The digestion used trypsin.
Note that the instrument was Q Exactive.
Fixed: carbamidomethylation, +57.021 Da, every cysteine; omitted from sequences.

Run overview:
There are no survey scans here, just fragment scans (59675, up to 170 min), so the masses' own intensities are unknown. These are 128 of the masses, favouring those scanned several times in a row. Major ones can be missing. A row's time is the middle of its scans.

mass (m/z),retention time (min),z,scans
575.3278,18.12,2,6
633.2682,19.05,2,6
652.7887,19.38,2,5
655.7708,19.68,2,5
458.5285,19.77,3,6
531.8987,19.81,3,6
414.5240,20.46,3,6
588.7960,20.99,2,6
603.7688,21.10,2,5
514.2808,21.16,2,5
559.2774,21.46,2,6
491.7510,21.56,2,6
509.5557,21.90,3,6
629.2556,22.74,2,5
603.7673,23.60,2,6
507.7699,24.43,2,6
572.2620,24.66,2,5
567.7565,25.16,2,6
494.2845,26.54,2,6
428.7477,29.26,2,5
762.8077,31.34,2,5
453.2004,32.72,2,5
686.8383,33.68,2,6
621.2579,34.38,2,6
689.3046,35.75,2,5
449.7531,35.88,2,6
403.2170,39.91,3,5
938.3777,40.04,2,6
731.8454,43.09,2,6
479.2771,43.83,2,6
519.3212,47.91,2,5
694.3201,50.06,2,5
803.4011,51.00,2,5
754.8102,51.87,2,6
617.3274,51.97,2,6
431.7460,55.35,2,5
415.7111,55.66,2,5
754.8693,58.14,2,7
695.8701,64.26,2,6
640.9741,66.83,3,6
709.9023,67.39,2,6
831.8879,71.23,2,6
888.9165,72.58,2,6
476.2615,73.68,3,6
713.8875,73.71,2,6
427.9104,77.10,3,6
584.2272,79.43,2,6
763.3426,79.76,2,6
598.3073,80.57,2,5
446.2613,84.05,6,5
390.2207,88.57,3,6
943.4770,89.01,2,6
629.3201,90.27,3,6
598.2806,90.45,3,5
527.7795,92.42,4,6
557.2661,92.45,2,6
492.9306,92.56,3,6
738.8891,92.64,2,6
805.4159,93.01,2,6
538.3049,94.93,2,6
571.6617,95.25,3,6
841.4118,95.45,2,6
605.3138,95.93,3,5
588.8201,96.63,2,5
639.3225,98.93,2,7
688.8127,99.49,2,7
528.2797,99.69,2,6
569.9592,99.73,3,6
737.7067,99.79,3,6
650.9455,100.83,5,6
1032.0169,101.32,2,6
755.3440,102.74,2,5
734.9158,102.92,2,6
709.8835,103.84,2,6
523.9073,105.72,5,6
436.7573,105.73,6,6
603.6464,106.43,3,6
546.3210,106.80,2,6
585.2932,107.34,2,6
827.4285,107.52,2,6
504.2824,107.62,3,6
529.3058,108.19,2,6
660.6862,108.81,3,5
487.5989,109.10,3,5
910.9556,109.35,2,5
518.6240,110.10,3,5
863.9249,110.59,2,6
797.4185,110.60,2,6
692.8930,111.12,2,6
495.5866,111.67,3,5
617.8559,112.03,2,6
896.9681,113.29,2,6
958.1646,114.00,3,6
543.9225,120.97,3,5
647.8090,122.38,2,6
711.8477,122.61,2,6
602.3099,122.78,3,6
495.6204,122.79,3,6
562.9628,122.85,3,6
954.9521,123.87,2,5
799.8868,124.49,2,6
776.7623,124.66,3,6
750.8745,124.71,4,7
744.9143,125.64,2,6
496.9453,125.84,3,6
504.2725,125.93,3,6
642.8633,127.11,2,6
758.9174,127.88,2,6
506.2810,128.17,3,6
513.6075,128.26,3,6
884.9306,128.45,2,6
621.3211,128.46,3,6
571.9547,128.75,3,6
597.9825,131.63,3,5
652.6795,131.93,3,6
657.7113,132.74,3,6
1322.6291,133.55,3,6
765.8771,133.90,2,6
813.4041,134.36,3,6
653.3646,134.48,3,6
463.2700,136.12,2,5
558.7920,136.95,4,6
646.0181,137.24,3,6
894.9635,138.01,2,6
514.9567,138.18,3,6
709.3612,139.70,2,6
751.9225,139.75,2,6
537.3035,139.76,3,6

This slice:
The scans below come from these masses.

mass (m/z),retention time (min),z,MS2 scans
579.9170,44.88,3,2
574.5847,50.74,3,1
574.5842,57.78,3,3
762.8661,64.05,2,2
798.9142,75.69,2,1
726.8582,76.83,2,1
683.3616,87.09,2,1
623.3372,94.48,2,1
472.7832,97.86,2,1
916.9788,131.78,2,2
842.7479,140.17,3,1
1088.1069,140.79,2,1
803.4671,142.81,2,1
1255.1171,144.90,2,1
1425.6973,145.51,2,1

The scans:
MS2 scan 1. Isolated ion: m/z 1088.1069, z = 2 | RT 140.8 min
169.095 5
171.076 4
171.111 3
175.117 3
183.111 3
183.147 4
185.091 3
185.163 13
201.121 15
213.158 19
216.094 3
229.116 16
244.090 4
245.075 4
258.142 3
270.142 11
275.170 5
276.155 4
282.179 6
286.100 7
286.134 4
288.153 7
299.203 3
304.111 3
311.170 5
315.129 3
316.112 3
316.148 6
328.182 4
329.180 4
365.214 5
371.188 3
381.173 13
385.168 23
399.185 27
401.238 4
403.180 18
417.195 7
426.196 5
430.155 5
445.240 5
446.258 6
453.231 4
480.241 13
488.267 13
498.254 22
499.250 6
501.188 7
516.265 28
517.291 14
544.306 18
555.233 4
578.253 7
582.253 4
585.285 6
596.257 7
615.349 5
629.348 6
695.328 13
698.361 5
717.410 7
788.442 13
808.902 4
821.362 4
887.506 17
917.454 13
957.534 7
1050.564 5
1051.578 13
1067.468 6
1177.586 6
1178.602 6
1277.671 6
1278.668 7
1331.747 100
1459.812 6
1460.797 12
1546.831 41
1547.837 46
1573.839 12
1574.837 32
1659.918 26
Annotated peaks:
mz,ion
276.155,y2
446.258,y4
517.291,y5
717.410,y7
788.442,y8
887.506,y9
1050.564,y10
1331.747,y13
1459.812,y14
1546.831,y15
1659.918,y16
229.116,b2
316.148,b3
417.195,b4
516.265,b5
629.348,b6
258.142,y2-H2O
399.185,b4-H2O
498.254,b5-H2O
698.361,b7-H2O
201.121,a2
288.153,a3
488.267,a5
169.095,int(PA)
171.111,int(VA)
185.163,int(VI-CO)
213.158,int(VI)
216.094,int(SQ)
282.179,int(PAI)
286.100,int(DST-H2O)
304.111,int(DST)
311.170,int(ISQ-H2O)
329.180,int(ISQ)
371.188,int(AAVE)
401.238,int(STVI)
403.180,int(DSTV)
445.240,int(PAIY)
544.306,int(PAIYV)
615.349,int(PAIYVA)
1547.837,y15 isotope
Proposed sequence: LDSTVISQPAIYVASLAAVEK (strong)

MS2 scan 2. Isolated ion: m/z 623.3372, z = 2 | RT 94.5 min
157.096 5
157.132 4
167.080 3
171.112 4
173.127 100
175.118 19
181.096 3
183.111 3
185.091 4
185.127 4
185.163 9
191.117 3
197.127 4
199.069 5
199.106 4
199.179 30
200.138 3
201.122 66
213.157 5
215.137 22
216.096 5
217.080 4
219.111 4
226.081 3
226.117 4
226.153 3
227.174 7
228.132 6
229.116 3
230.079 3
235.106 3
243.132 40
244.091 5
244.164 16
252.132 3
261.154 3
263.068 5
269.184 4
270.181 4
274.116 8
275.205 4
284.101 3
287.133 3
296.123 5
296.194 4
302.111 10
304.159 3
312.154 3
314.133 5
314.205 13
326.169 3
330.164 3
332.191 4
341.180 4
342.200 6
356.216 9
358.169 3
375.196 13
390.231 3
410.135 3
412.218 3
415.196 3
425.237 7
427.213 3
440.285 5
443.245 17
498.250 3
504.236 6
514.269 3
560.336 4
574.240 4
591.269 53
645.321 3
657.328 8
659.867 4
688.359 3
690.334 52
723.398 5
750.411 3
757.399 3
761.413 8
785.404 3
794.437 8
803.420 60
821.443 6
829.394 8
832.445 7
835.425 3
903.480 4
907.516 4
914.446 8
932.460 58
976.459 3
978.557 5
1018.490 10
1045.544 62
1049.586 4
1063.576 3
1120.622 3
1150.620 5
Annotated peaks:
mz,ion
175.118,y1
304.159,y2
375.196,y3
504.236,y4
591.269,y5
690.334,y6
803.420,y7
932.460,y8
1045.544,y9
201.122,b2
314.205,b3
443.245,b4
287.133,y2-NH3
358.169,y3-NH3
574.240,y5-NH3
785.404,y7-H2O
914.446,y8-H2O
514.269,y9-H2O 2+
183.111,b2-H2O
296.194,b3-H2O
425.237,b4-H2O
173.127,a2
185.163,int(VI-CO)
199.069,int(SE-H2O)
213.157,int(VI)
215.137,int(IE-CO)
217.080,int(SE)
243.132,int(IE)
342.200,int(VIE)
356.216,int(IEL)
Proposed sequence: TVIELVSEAER (very strong)

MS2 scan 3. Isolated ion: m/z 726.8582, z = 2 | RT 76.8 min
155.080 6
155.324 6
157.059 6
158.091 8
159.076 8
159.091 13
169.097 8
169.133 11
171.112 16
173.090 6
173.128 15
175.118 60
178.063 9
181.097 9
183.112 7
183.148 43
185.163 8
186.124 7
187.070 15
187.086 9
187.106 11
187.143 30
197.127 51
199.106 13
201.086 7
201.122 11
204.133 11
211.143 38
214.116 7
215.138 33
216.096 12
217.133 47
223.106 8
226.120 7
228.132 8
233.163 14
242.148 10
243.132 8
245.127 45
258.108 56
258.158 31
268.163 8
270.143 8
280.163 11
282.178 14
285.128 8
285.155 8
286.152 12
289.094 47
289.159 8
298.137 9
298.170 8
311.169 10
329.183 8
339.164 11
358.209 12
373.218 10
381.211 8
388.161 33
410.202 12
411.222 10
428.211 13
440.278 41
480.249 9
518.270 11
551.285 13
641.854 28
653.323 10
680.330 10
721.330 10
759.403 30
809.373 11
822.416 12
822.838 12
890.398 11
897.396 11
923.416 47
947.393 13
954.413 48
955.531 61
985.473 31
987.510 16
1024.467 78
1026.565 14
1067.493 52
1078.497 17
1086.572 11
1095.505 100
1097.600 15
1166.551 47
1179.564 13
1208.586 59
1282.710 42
Annotated peaks:
mz,ion
175.118,y1
289.159,y2
551.285,y4
680.330,y5
809.373,y6
923.416,y7
1024.467,y8
1095.505,y9
1208.586,y10
653.323,y11 2+
245.127,b2
358.209,b3
158.091,y1-NH3
217.133,a2
282.178,int(PLA)
Proposed sequence: FPLATNEEYVNR (very strong)

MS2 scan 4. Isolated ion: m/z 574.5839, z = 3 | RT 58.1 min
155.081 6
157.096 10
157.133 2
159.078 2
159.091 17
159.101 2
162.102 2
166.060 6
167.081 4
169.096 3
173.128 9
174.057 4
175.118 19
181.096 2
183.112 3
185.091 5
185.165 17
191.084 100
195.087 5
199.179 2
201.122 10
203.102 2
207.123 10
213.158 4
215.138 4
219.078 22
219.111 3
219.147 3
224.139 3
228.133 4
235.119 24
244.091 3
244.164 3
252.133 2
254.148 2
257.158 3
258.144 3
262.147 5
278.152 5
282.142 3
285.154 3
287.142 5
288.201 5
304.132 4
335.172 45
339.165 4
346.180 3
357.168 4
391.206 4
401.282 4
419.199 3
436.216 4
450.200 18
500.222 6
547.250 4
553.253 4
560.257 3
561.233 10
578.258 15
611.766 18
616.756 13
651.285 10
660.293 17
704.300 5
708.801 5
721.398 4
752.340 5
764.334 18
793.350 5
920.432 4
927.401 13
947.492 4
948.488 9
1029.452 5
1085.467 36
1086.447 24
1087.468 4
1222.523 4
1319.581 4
Annotated peaks:
mz,ion
278.152,y2
335.172,y3
450.200,y4
578.258,y5
764.334,y6
927.401,y7
1085.467,y9
1222.523,y10
611.766,y10 2+
1319.581,y11
660.293,y11 2+
752.340,y13 2+
219.078,b2
500.222,b5
561.233,y5-NH3
651.285,y11-H2O 2+
155.081,b2-CH4SO
252.133,b3-CH4SO
339.165,b4-CH4SO
436.216,b5-CH4SO
191.084,a2
553.253,precursor-CH4SO 3+
157.096,int(PS-CO)
167.081,int(PS-H2O)
169.096,int(AP)
185.091,int(PS)
195.087,int(HG)
207.123,int(PH-CO)
235.119,int(PH)
244.091,int(QD)
282.142,int(PSP)
419.199,int(PSPH)
159.091,imm W
Proposed sequence: M(+15.99)APSPHGTYWQDGMK (very strong)

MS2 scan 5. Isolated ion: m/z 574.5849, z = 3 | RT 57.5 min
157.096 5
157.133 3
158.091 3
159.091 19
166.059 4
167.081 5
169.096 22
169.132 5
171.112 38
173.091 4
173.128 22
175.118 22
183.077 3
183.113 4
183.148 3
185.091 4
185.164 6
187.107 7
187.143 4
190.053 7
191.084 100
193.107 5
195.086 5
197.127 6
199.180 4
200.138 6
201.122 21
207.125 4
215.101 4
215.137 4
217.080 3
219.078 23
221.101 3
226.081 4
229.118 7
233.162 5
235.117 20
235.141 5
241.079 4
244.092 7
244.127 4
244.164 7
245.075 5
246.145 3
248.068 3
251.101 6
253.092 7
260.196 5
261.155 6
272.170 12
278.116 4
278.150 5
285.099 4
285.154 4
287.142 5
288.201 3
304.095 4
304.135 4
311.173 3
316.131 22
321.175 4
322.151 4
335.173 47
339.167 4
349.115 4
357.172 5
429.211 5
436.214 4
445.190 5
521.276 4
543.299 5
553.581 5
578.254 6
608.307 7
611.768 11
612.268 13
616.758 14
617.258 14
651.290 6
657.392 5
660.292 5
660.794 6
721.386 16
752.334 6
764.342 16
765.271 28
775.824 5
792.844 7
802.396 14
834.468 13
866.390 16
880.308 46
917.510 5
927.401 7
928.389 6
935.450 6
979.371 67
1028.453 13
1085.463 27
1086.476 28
Same precursor as scan 4. The peaks in common include that scan's y3, y5, y6, y7, y9, y10 2+, y11 2+ and y13 2+.
Annotated peaks:
mz,ion
278.150,y2
335.173,y3
578.254,y5
764.342,y6
927.401,y7
1028.453,y8
1085.463,y9
611.768,y10 2+
660.292,y11 2+
752.334,y13 2+
219.078,b2
316.131,b3
651.290,y11-H2O 2+
339.167,b4-CH4SO
436.214,b5-CH4SO
191.084,a2
304.095,int(DGM)
322.151,int(SPH)
159.091,imm W
612.268,y10 2+ isotope
660.794,y11 2+ isotope
1086.476,y9 isotope
Proposed sequence: M(+15.99)APSPHGTYWQDGMK (very strong)

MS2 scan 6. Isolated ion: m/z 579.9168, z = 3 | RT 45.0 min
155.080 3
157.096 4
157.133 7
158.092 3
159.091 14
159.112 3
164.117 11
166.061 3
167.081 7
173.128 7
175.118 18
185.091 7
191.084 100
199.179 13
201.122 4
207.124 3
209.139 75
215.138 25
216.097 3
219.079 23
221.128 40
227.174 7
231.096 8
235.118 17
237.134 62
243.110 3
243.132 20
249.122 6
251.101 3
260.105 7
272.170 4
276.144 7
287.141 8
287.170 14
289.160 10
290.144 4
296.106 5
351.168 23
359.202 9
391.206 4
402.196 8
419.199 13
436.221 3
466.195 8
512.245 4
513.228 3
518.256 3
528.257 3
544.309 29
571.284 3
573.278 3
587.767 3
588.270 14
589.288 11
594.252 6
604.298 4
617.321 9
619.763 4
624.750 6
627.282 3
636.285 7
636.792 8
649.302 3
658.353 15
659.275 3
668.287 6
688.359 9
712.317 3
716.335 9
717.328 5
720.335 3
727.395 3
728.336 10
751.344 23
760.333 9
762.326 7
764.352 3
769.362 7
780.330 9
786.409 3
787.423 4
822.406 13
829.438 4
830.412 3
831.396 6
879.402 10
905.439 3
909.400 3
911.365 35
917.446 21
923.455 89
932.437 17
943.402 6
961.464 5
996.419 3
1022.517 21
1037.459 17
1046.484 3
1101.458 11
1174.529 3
Compared with scan 5, this peptide measures about 16.00 Da heavier. The peaks in common include scan 5's b2. Shifted by that mass: that scan's y3 to 351.168, y5 to 594.252, y6 to 780.330, y7 to 943.402, y9 to 1101.458.
Annotated peaks:
mz,ion
351.168,y3
466.195,y4
594.252,y5
780.330,y6
943.402,y7
1101.458,y9
619.763,y10 2+
668.287,y11 2+
760.333,y13 2+
219.079,b2
287.170,y3-CH4SO
402.196,y4-CH4SO
716.335,y6-CH4SO
762.326,y6-H2O
1037.459,y9-CH4SO
1174.529,y10-CH4SO
587.767,y10-CH4SO 2+
728.336,y13-CH4SO 2+
155.080,b2-CH4SO
573.278,b6-CH4SO
191.084,a2
419.199,int(PSPH)
159.091,imm W
Proposed sequence: M(+15.99)APSPHGTYWQDGM(+15.99)K (very strong)

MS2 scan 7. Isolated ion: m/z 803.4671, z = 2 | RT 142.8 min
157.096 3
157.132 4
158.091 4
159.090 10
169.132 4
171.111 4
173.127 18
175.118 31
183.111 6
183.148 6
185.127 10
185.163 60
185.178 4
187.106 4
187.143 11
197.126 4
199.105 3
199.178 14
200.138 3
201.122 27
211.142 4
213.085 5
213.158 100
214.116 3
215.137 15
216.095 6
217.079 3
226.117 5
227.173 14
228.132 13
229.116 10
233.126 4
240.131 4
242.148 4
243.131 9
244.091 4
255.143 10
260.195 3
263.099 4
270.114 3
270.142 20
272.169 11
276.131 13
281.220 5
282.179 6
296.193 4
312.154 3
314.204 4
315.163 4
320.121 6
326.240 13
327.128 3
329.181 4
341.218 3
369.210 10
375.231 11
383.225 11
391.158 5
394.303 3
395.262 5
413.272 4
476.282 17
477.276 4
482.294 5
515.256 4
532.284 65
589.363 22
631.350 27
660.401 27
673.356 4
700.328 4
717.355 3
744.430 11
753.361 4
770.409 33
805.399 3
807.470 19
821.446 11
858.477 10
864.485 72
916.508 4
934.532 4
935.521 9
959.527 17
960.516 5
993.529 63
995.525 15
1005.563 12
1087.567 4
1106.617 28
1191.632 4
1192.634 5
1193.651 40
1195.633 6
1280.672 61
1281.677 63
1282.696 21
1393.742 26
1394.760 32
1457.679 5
Annotated peaks:
mz,ion
175.118,y1
375.231,y3
476.282,y4
589.363,y5
660.401,y6
807.470,y7
864.485,y8
993.529,y9
1106.617,y10
1193.651,y11
1280.672,y12
1393.742,y13
213.158,b2
326.240,b3
413.272,b4
158.091,y1-NH3
395.262,b4-H2O
482.294,b5-H2O
185.163,a2
157.132,int(AI-CO)
173.127,int(LS-CO)
183.111,int(LS-H2O)
185.127,int(AI)
187.143,int(IT-CO)
197.126,int(IT-H2O)
199.178,int(LL-CO)
201.122,int(LS)
215.137,int(IT)
227.173,int(LL)
243.131,int(LE)
276.131,int(GFA)
296.193,int(LLS-H2O)
314.204,int(LLS)
1281.677,y12 isotope
Proposed sequence: VLLSSLEGFAITSIR (very strong)
Probably mixed in: FDGAINVDITEFQTNLVPYPR, 3+, precursor 803.74. Ions: b2 263.099, y2 272.169, b3 320.121, b4 391.158, y4 532.284, y5 631.350, b7 717.355, y6 744.430, y7 858.477, y8 959.527

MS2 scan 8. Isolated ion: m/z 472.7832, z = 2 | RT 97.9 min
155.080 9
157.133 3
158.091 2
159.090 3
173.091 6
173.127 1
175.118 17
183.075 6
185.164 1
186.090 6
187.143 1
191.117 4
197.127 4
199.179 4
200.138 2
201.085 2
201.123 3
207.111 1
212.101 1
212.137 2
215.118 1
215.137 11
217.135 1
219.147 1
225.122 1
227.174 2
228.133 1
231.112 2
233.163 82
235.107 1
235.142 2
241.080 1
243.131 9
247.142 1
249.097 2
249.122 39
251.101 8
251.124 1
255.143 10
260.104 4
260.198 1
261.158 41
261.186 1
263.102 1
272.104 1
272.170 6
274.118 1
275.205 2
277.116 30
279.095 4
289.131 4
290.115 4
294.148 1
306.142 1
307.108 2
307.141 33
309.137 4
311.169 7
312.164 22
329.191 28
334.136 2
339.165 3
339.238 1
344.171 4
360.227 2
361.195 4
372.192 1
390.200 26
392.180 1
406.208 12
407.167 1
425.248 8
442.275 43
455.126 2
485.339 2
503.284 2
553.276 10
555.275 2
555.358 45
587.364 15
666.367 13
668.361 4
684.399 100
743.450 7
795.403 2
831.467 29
Annotated peaks:
mz,ion
175.118,y1
272.170,y2
329.191,y3
442.275,y4
555.358,y5
684.399,y6
831.467,y7
261.158,b2
390.200,b3
503.284,b4
158.091,y1-NH3
255.143,y2-NH3
312.164,y3-NH3
425.248,y4-NH3
372.192,b3-H2O
233.163,a2
155.080,int(GP)
199.179,int(II-CO)
215.137,int(EI-CO)
225.122,int(EI-H2O)
227.174,int(II)
243.131,int(EI)
249.122,int(FE-CO)
277.116,int(FE)
Proposed sequence: LFEIIGPR (weak) / LFEILGPR (weak)
The I/L forms fit the peaks equally well.

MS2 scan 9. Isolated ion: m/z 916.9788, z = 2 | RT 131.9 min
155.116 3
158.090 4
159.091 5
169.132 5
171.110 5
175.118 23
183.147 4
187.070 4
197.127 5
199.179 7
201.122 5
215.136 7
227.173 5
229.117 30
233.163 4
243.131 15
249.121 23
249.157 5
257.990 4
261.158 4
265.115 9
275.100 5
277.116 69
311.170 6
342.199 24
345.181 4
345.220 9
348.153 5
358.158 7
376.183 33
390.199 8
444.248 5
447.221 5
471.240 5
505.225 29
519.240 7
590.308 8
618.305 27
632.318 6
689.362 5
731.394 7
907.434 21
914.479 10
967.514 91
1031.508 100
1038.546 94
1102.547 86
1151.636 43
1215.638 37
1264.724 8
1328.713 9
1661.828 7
Annotated peaks:
mz,ion
175.118,y1
345.220,y3
1031.508,y9
1102.547,y10
1215.638,y11
1328.713,y12
277.116,b2
376.183,b3
505.225,b4
618.305,b5
731.394,b6
158.090,y1-NH3
967.514,y9-CH4SO
1038.546,y10-CH4SO
1151.636,y11-CH4SO
1264.724,y12-CH4SO
249.121,a2
171.110,int(GL)
187.070,int(D(+14.02)G)
199.179,int(LI-CO)
201.122,int(EV-CO)
215.136,int(EL-CO)
227.173,int(LI)
229.117,int(EV)
243.131,int(EL)
342.199,int(VEL)
358.158,int(EVE)
471.240,int(EVEL)
Proposed sequence: FEVELIAPIAM(+15.99)ED(+14.02)GLR (weak) / FEVELIAPIAM(+15.99)E(+14.02)DGLR (very weak)
Same sequence; the site is what is uncertain.

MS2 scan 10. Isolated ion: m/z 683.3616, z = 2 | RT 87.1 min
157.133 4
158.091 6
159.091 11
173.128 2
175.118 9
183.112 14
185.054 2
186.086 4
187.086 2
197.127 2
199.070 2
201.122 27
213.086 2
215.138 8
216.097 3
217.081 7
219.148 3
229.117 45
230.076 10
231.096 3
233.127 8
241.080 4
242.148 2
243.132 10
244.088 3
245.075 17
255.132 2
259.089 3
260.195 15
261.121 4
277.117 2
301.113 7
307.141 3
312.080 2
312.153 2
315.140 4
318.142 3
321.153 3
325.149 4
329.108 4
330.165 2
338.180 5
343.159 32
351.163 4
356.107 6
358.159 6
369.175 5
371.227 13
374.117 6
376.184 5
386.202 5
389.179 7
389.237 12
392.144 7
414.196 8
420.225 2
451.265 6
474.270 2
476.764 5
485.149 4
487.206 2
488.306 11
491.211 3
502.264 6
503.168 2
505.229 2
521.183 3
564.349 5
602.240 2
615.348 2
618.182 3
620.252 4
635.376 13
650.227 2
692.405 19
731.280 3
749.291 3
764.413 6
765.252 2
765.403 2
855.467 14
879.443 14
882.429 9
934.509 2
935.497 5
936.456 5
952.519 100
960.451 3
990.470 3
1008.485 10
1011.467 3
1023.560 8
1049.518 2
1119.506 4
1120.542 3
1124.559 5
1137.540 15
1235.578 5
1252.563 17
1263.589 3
Annotated peaks:
mz,ion
175.118,y1
338.180,y2
451.265,y3
564.349,y4
692.405,y6
855.467,y7
952.519,y8
476.764,y8 2+
1023.560,y9
229.117,b2
343.159,b3
414.196,b4
158.091,y1-NH3
321.153,y2-NH3
935.497,y8-NH3
325.149,b3-H2O
201.122,a2
386.202,a4
186.086,int(NA)
230.076,int(DN)
233.127,int(PY-CO)
242.148,int(GAI)
261.121,int(PY)
301.113,int(DNA)
318.142,int(PYG)
389.179,int(APYG)
502.264,int(PYGAI)
615.348,int(PYGAII)
Proposed sequence: IDNAPYGAIIYR (very strong)

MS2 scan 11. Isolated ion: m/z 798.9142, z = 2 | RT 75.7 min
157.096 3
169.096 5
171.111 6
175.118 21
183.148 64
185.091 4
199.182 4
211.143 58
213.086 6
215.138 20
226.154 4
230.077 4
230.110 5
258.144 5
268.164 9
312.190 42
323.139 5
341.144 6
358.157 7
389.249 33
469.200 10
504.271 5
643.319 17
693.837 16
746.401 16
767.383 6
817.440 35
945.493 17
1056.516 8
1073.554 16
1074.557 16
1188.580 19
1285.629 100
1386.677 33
Annotated peaks:
mz,ion
175.118,y1
389.249,y3
504.271,y4
746.401,y6
817.440,y7
945.493,y8
1073.554,y9
1188.580,y10
1285.629,y11
643.319,y11 2+
1386.677,y12
693.837,y12 2+
211.143,b2
312.190,b3
1056.516,y9-NH3
183.148,a2
185.091,int(PD-CO)
213.086,int(PD)
215.138,int(IT)
341.144,int(PDQ)
358.157,int(EID)
469.200,int(PDQQ)
1074.557,y9 isotope
Proposed sequence: PITPDQQAEIDTLR (very strong)

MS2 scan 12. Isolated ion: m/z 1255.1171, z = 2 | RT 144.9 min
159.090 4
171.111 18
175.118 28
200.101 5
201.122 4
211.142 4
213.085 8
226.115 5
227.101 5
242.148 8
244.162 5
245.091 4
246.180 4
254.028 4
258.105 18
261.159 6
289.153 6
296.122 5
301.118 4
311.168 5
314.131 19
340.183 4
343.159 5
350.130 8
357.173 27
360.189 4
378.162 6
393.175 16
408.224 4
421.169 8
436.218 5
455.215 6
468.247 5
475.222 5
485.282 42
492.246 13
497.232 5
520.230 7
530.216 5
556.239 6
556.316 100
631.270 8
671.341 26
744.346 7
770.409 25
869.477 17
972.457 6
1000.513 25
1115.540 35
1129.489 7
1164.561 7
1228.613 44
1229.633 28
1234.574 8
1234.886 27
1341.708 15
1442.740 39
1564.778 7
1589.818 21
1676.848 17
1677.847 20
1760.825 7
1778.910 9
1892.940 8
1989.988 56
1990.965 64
Annotated peaks:
mz,ion
175.118,y1
485.282,y4
556.316,y5
671.341,y6
770.409,y7
869.477,y8
1000.513,y9
1115.540,y10
1228.613,y11
1341.708,y12
1442.740,y13
1589.818,y14
1676.848,y15
1892.940,y17
1989.988,y18
171.111,b2
242.148,b3
357.173,b4
520.230,b5
468.247,y4-NH3
213.085,int(PD)
258.105,int(AAD)
296.122,int(PDT-H2O)
311.168,int(PNV)
314.131,int(PDT)
350.130,int(ADY)
421.169,int(AADY)
1677.847,y15 isotope
Proposed sequence: VAADYPDTSFTIIDMVVDAPNVR (very strong)

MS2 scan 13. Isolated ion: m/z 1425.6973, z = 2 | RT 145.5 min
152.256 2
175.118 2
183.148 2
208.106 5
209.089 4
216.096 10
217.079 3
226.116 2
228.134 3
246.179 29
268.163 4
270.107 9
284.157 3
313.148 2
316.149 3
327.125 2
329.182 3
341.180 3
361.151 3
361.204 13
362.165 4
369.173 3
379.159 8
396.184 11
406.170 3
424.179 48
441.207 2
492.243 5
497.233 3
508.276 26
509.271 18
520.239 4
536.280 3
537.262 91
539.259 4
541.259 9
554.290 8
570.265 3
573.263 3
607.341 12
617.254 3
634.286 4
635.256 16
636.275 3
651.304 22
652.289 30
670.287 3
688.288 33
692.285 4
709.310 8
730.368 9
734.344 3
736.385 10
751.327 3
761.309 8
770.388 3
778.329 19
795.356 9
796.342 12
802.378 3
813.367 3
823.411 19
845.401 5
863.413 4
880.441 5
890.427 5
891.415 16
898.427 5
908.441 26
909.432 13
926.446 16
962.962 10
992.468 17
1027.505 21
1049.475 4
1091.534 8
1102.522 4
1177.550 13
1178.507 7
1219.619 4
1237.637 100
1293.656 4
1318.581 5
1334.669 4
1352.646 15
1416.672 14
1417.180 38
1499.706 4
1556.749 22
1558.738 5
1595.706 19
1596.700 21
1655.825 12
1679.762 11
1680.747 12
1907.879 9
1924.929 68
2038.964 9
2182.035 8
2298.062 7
Annotated peaks:
mz,ion
246.179,y2
361.204,y3
508.276,y4
607.341,y5
736.385,y6
823.411,y7
1027.505,y9
1237.637,y11
1499.706,y13
1556.749,y14
1655.825,y15
1924.929,y18
962.962,y18 2+
2182.035,y21
1091.534,y21 2+
226.116,b2
441.207,b4
554.290,b5
813.367,b8
926.446,b9
1219.619,y11-H2O
1334.669,y12-H2O
1907.879,y18-NH3
1352.646,y26-H2O 2+
208.106,b2-H2O
209.089,b2-NH3
424.179,b4-NH3
536.280,b5-H2O
537.262,b5-NH3
651.304,b6-H2O
652.289,b6-NH3
709.310,b7-NH3
795.356,b8-H2O
796.342,b8-NH3
908.441,b9-H2O
909.432,b9-NH3
1177.550,b12-H2O
1178.507,b12-NH3
1595.706,b16-H2O
1596.700,b16-NH3
1416.672,precursor-H2O 2+
1417.180,precursor-NH3 2+
216.096,int(TN)
217.079,int(SE)
228.134,int(NL)
268.163,int(LPG)
270.107,int(PGD)
313.148,int(PTN)
316.149,int(SEV)
329.182,int(TNL)
362.165,int(VFD)
369.173,int(PGDV)
541.259,int(PTNLD)
573.263,int(PGDVGF)
Proposed sequence: QPTNLDGSLPGDVGFDPLGFSEVFDVK (very strong)

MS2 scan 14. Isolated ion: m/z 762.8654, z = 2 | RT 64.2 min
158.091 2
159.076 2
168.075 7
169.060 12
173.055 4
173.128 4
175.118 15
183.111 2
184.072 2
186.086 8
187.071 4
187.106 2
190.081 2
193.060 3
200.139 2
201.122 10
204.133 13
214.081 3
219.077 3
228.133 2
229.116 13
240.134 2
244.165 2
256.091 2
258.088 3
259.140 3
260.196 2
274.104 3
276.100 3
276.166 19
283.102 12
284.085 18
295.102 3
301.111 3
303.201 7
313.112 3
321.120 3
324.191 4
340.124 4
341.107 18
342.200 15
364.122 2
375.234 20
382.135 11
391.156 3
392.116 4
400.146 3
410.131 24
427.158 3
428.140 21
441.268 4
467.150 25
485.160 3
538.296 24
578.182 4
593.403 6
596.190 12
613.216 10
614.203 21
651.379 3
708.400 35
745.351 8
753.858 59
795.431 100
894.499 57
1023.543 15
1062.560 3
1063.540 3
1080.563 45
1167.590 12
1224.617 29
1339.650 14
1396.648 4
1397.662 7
Annotated peaks:
mz,ion
175.118,y1
276.166,y2
375.234,y3
538.296,y4
651.379,y5
708.400,y6
795.431,y7
1167.590,y11
1224.617,y12
1339.650,y13
186.086,b2
301.111,b3
259.140,y2-NH3
168.075,b2-H2O
169.060,b2-NH3
283.102,b3-H2O
284.085,b3-NH3
340.124,b4-H2O
341.107,b4-NH3
158.091,a2
753.858,precursor-H2O 2+
159.076,int(GT)
173.055,int(GD)
173.128,int(VT-CO)
183.111,int(VT-H2O)
201.122,int(VT)
256.091,int(DGT-H2O)
274.104,int(DGT)
Proposed sequence: QGDGTGE(+14.02)ASGLYVTR (strong)

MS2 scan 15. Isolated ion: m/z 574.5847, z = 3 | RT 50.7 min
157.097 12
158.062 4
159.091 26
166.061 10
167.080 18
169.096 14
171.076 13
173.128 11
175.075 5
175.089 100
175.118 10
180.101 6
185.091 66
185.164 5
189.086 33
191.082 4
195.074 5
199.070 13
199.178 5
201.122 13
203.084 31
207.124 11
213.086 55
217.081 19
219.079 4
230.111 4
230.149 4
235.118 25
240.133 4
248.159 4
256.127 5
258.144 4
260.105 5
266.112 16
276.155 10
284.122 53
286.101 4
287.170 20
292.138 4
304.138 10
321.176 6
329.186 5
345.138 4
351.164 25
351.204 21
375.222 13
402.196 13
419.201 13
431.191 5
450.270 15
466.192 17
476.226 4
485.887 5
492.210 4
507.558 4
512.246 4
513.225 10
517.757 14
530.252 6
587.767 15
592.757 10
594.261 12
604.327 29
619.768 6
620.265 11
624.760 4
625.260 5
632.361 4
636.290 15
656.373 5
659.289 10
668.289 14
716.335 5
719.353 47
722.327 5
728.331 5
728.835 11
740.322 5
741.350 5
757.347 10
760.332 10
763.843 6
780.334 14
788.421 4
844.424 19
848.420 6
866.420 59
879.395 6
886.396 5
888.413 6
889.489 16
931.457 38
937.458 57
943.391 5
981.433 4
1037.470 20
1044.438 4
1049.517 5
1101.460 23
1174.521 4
Against scan 6, the neutral mass is about 16.00 Da lighter. Recurring here: scan 6's y3, y4, y6, y7, y9, y10 2+, y11 2+ and y13 2+. Moved by the same mass: scan 6's b2 to 203.084.
Annotated peaks:
mz,ion
351.164,y3
466.192,y4
780.334,y6
943.391,y7
1044.438,y8
1101.460,y9
619.768,y10 2+
668.289,y11 2+
760.332,y13 2+
203.084,b2
230.149,y2-CH4SO
287.170,y3-CH4SO
402.196,y4-CH4SO
530.252,y5-CH4SO
716.335,y6-CH4SO
879.395,y7-CH4SO
1174.521,y10-CH4SO
587.767,y10-CH4SO 2+
636.290,y11-CH4SO 2+
659.289,y11-H2O 2+
728.331,y13-CH4SO 2+
620.265,b11-NH3 2+
175.089,a2
256.127,int(APS)
292.138,int(PHG)
419.201,int(PSPH)
476.226,int(PSPHG)
159.091,imm W
Proposed sequence: MAPSPHGTYWQDGM(+15.99)K (very strong)

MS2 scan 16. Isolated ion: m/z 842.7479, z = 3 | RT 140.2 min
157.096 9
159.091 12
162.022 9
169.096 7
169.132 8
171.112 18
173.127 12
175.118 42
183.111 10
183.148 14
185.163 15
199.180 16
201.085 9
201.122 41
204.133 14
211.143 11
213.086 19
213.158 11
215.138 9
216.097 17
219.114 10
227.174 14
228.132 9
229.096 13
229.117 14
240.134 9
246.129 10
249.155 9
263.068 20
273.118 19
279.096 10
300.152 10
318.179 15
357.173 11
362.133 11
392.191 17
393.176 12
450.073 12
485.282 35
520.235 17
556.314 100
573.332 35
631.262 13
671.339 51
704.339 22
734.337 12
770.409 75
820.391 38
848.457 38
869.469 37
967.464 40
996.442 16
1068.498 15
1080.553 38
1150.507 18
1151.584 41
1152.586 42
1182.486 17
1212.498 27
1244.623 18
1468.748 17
Annotated peaks:
mz,ion
175.118,y1
485.282,y4
556.314,y5
671.339,y6
770.409,y7
869.469,y8
1244.623,y11
171.112,b2
357.173,b4
520.235,b5
1150.507,b11-H2O
362.133,int(DM(+15.99)V)
Proposed sequence: VAADYPDTSFTIIDM(+15.99)VVDAPNVR isolated at M+1 (strong)

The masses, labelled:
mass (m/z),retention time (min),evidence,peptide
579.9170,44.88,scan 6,M(+15.99)APSPHGTYWQDGM(+15.99)K
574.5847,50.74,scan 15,MAPSPHGTYWQDGM(+15.99)K
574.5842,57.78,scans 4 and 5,M(+15.99)APSPHGTYWQDGMK
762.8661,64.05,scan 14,QGDGTGE(+14.02)ASGLYVTR
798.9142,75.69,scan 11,PITPDQQAEIDTLR
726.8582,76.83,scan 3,FPLATNEEYVNR
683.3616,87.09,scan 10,IDNAPYGAIIYR
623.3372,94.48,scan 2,TVIELVSEAER
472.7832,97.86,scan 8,LFEIIGPR (I or L uncertain)
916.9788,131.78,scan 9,FEVELIAPIAM(+15.99)ED(+14.02)GLR (site uncertain)
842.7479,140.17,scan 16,VAADYPDTSFTIIDM(+15.99)VVDAPNVR isolated at M+1
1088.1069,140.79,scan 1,LDSTVISQPAIYVASLAAVEK
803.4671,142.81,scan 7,VLLSSLEGFAITSIR
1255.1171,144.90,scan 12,VAADYPDTSFTIIDMVVDAPNVR
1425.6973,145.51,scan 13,QPTNLDGSLPGDVGFDPLGFSEVFDVK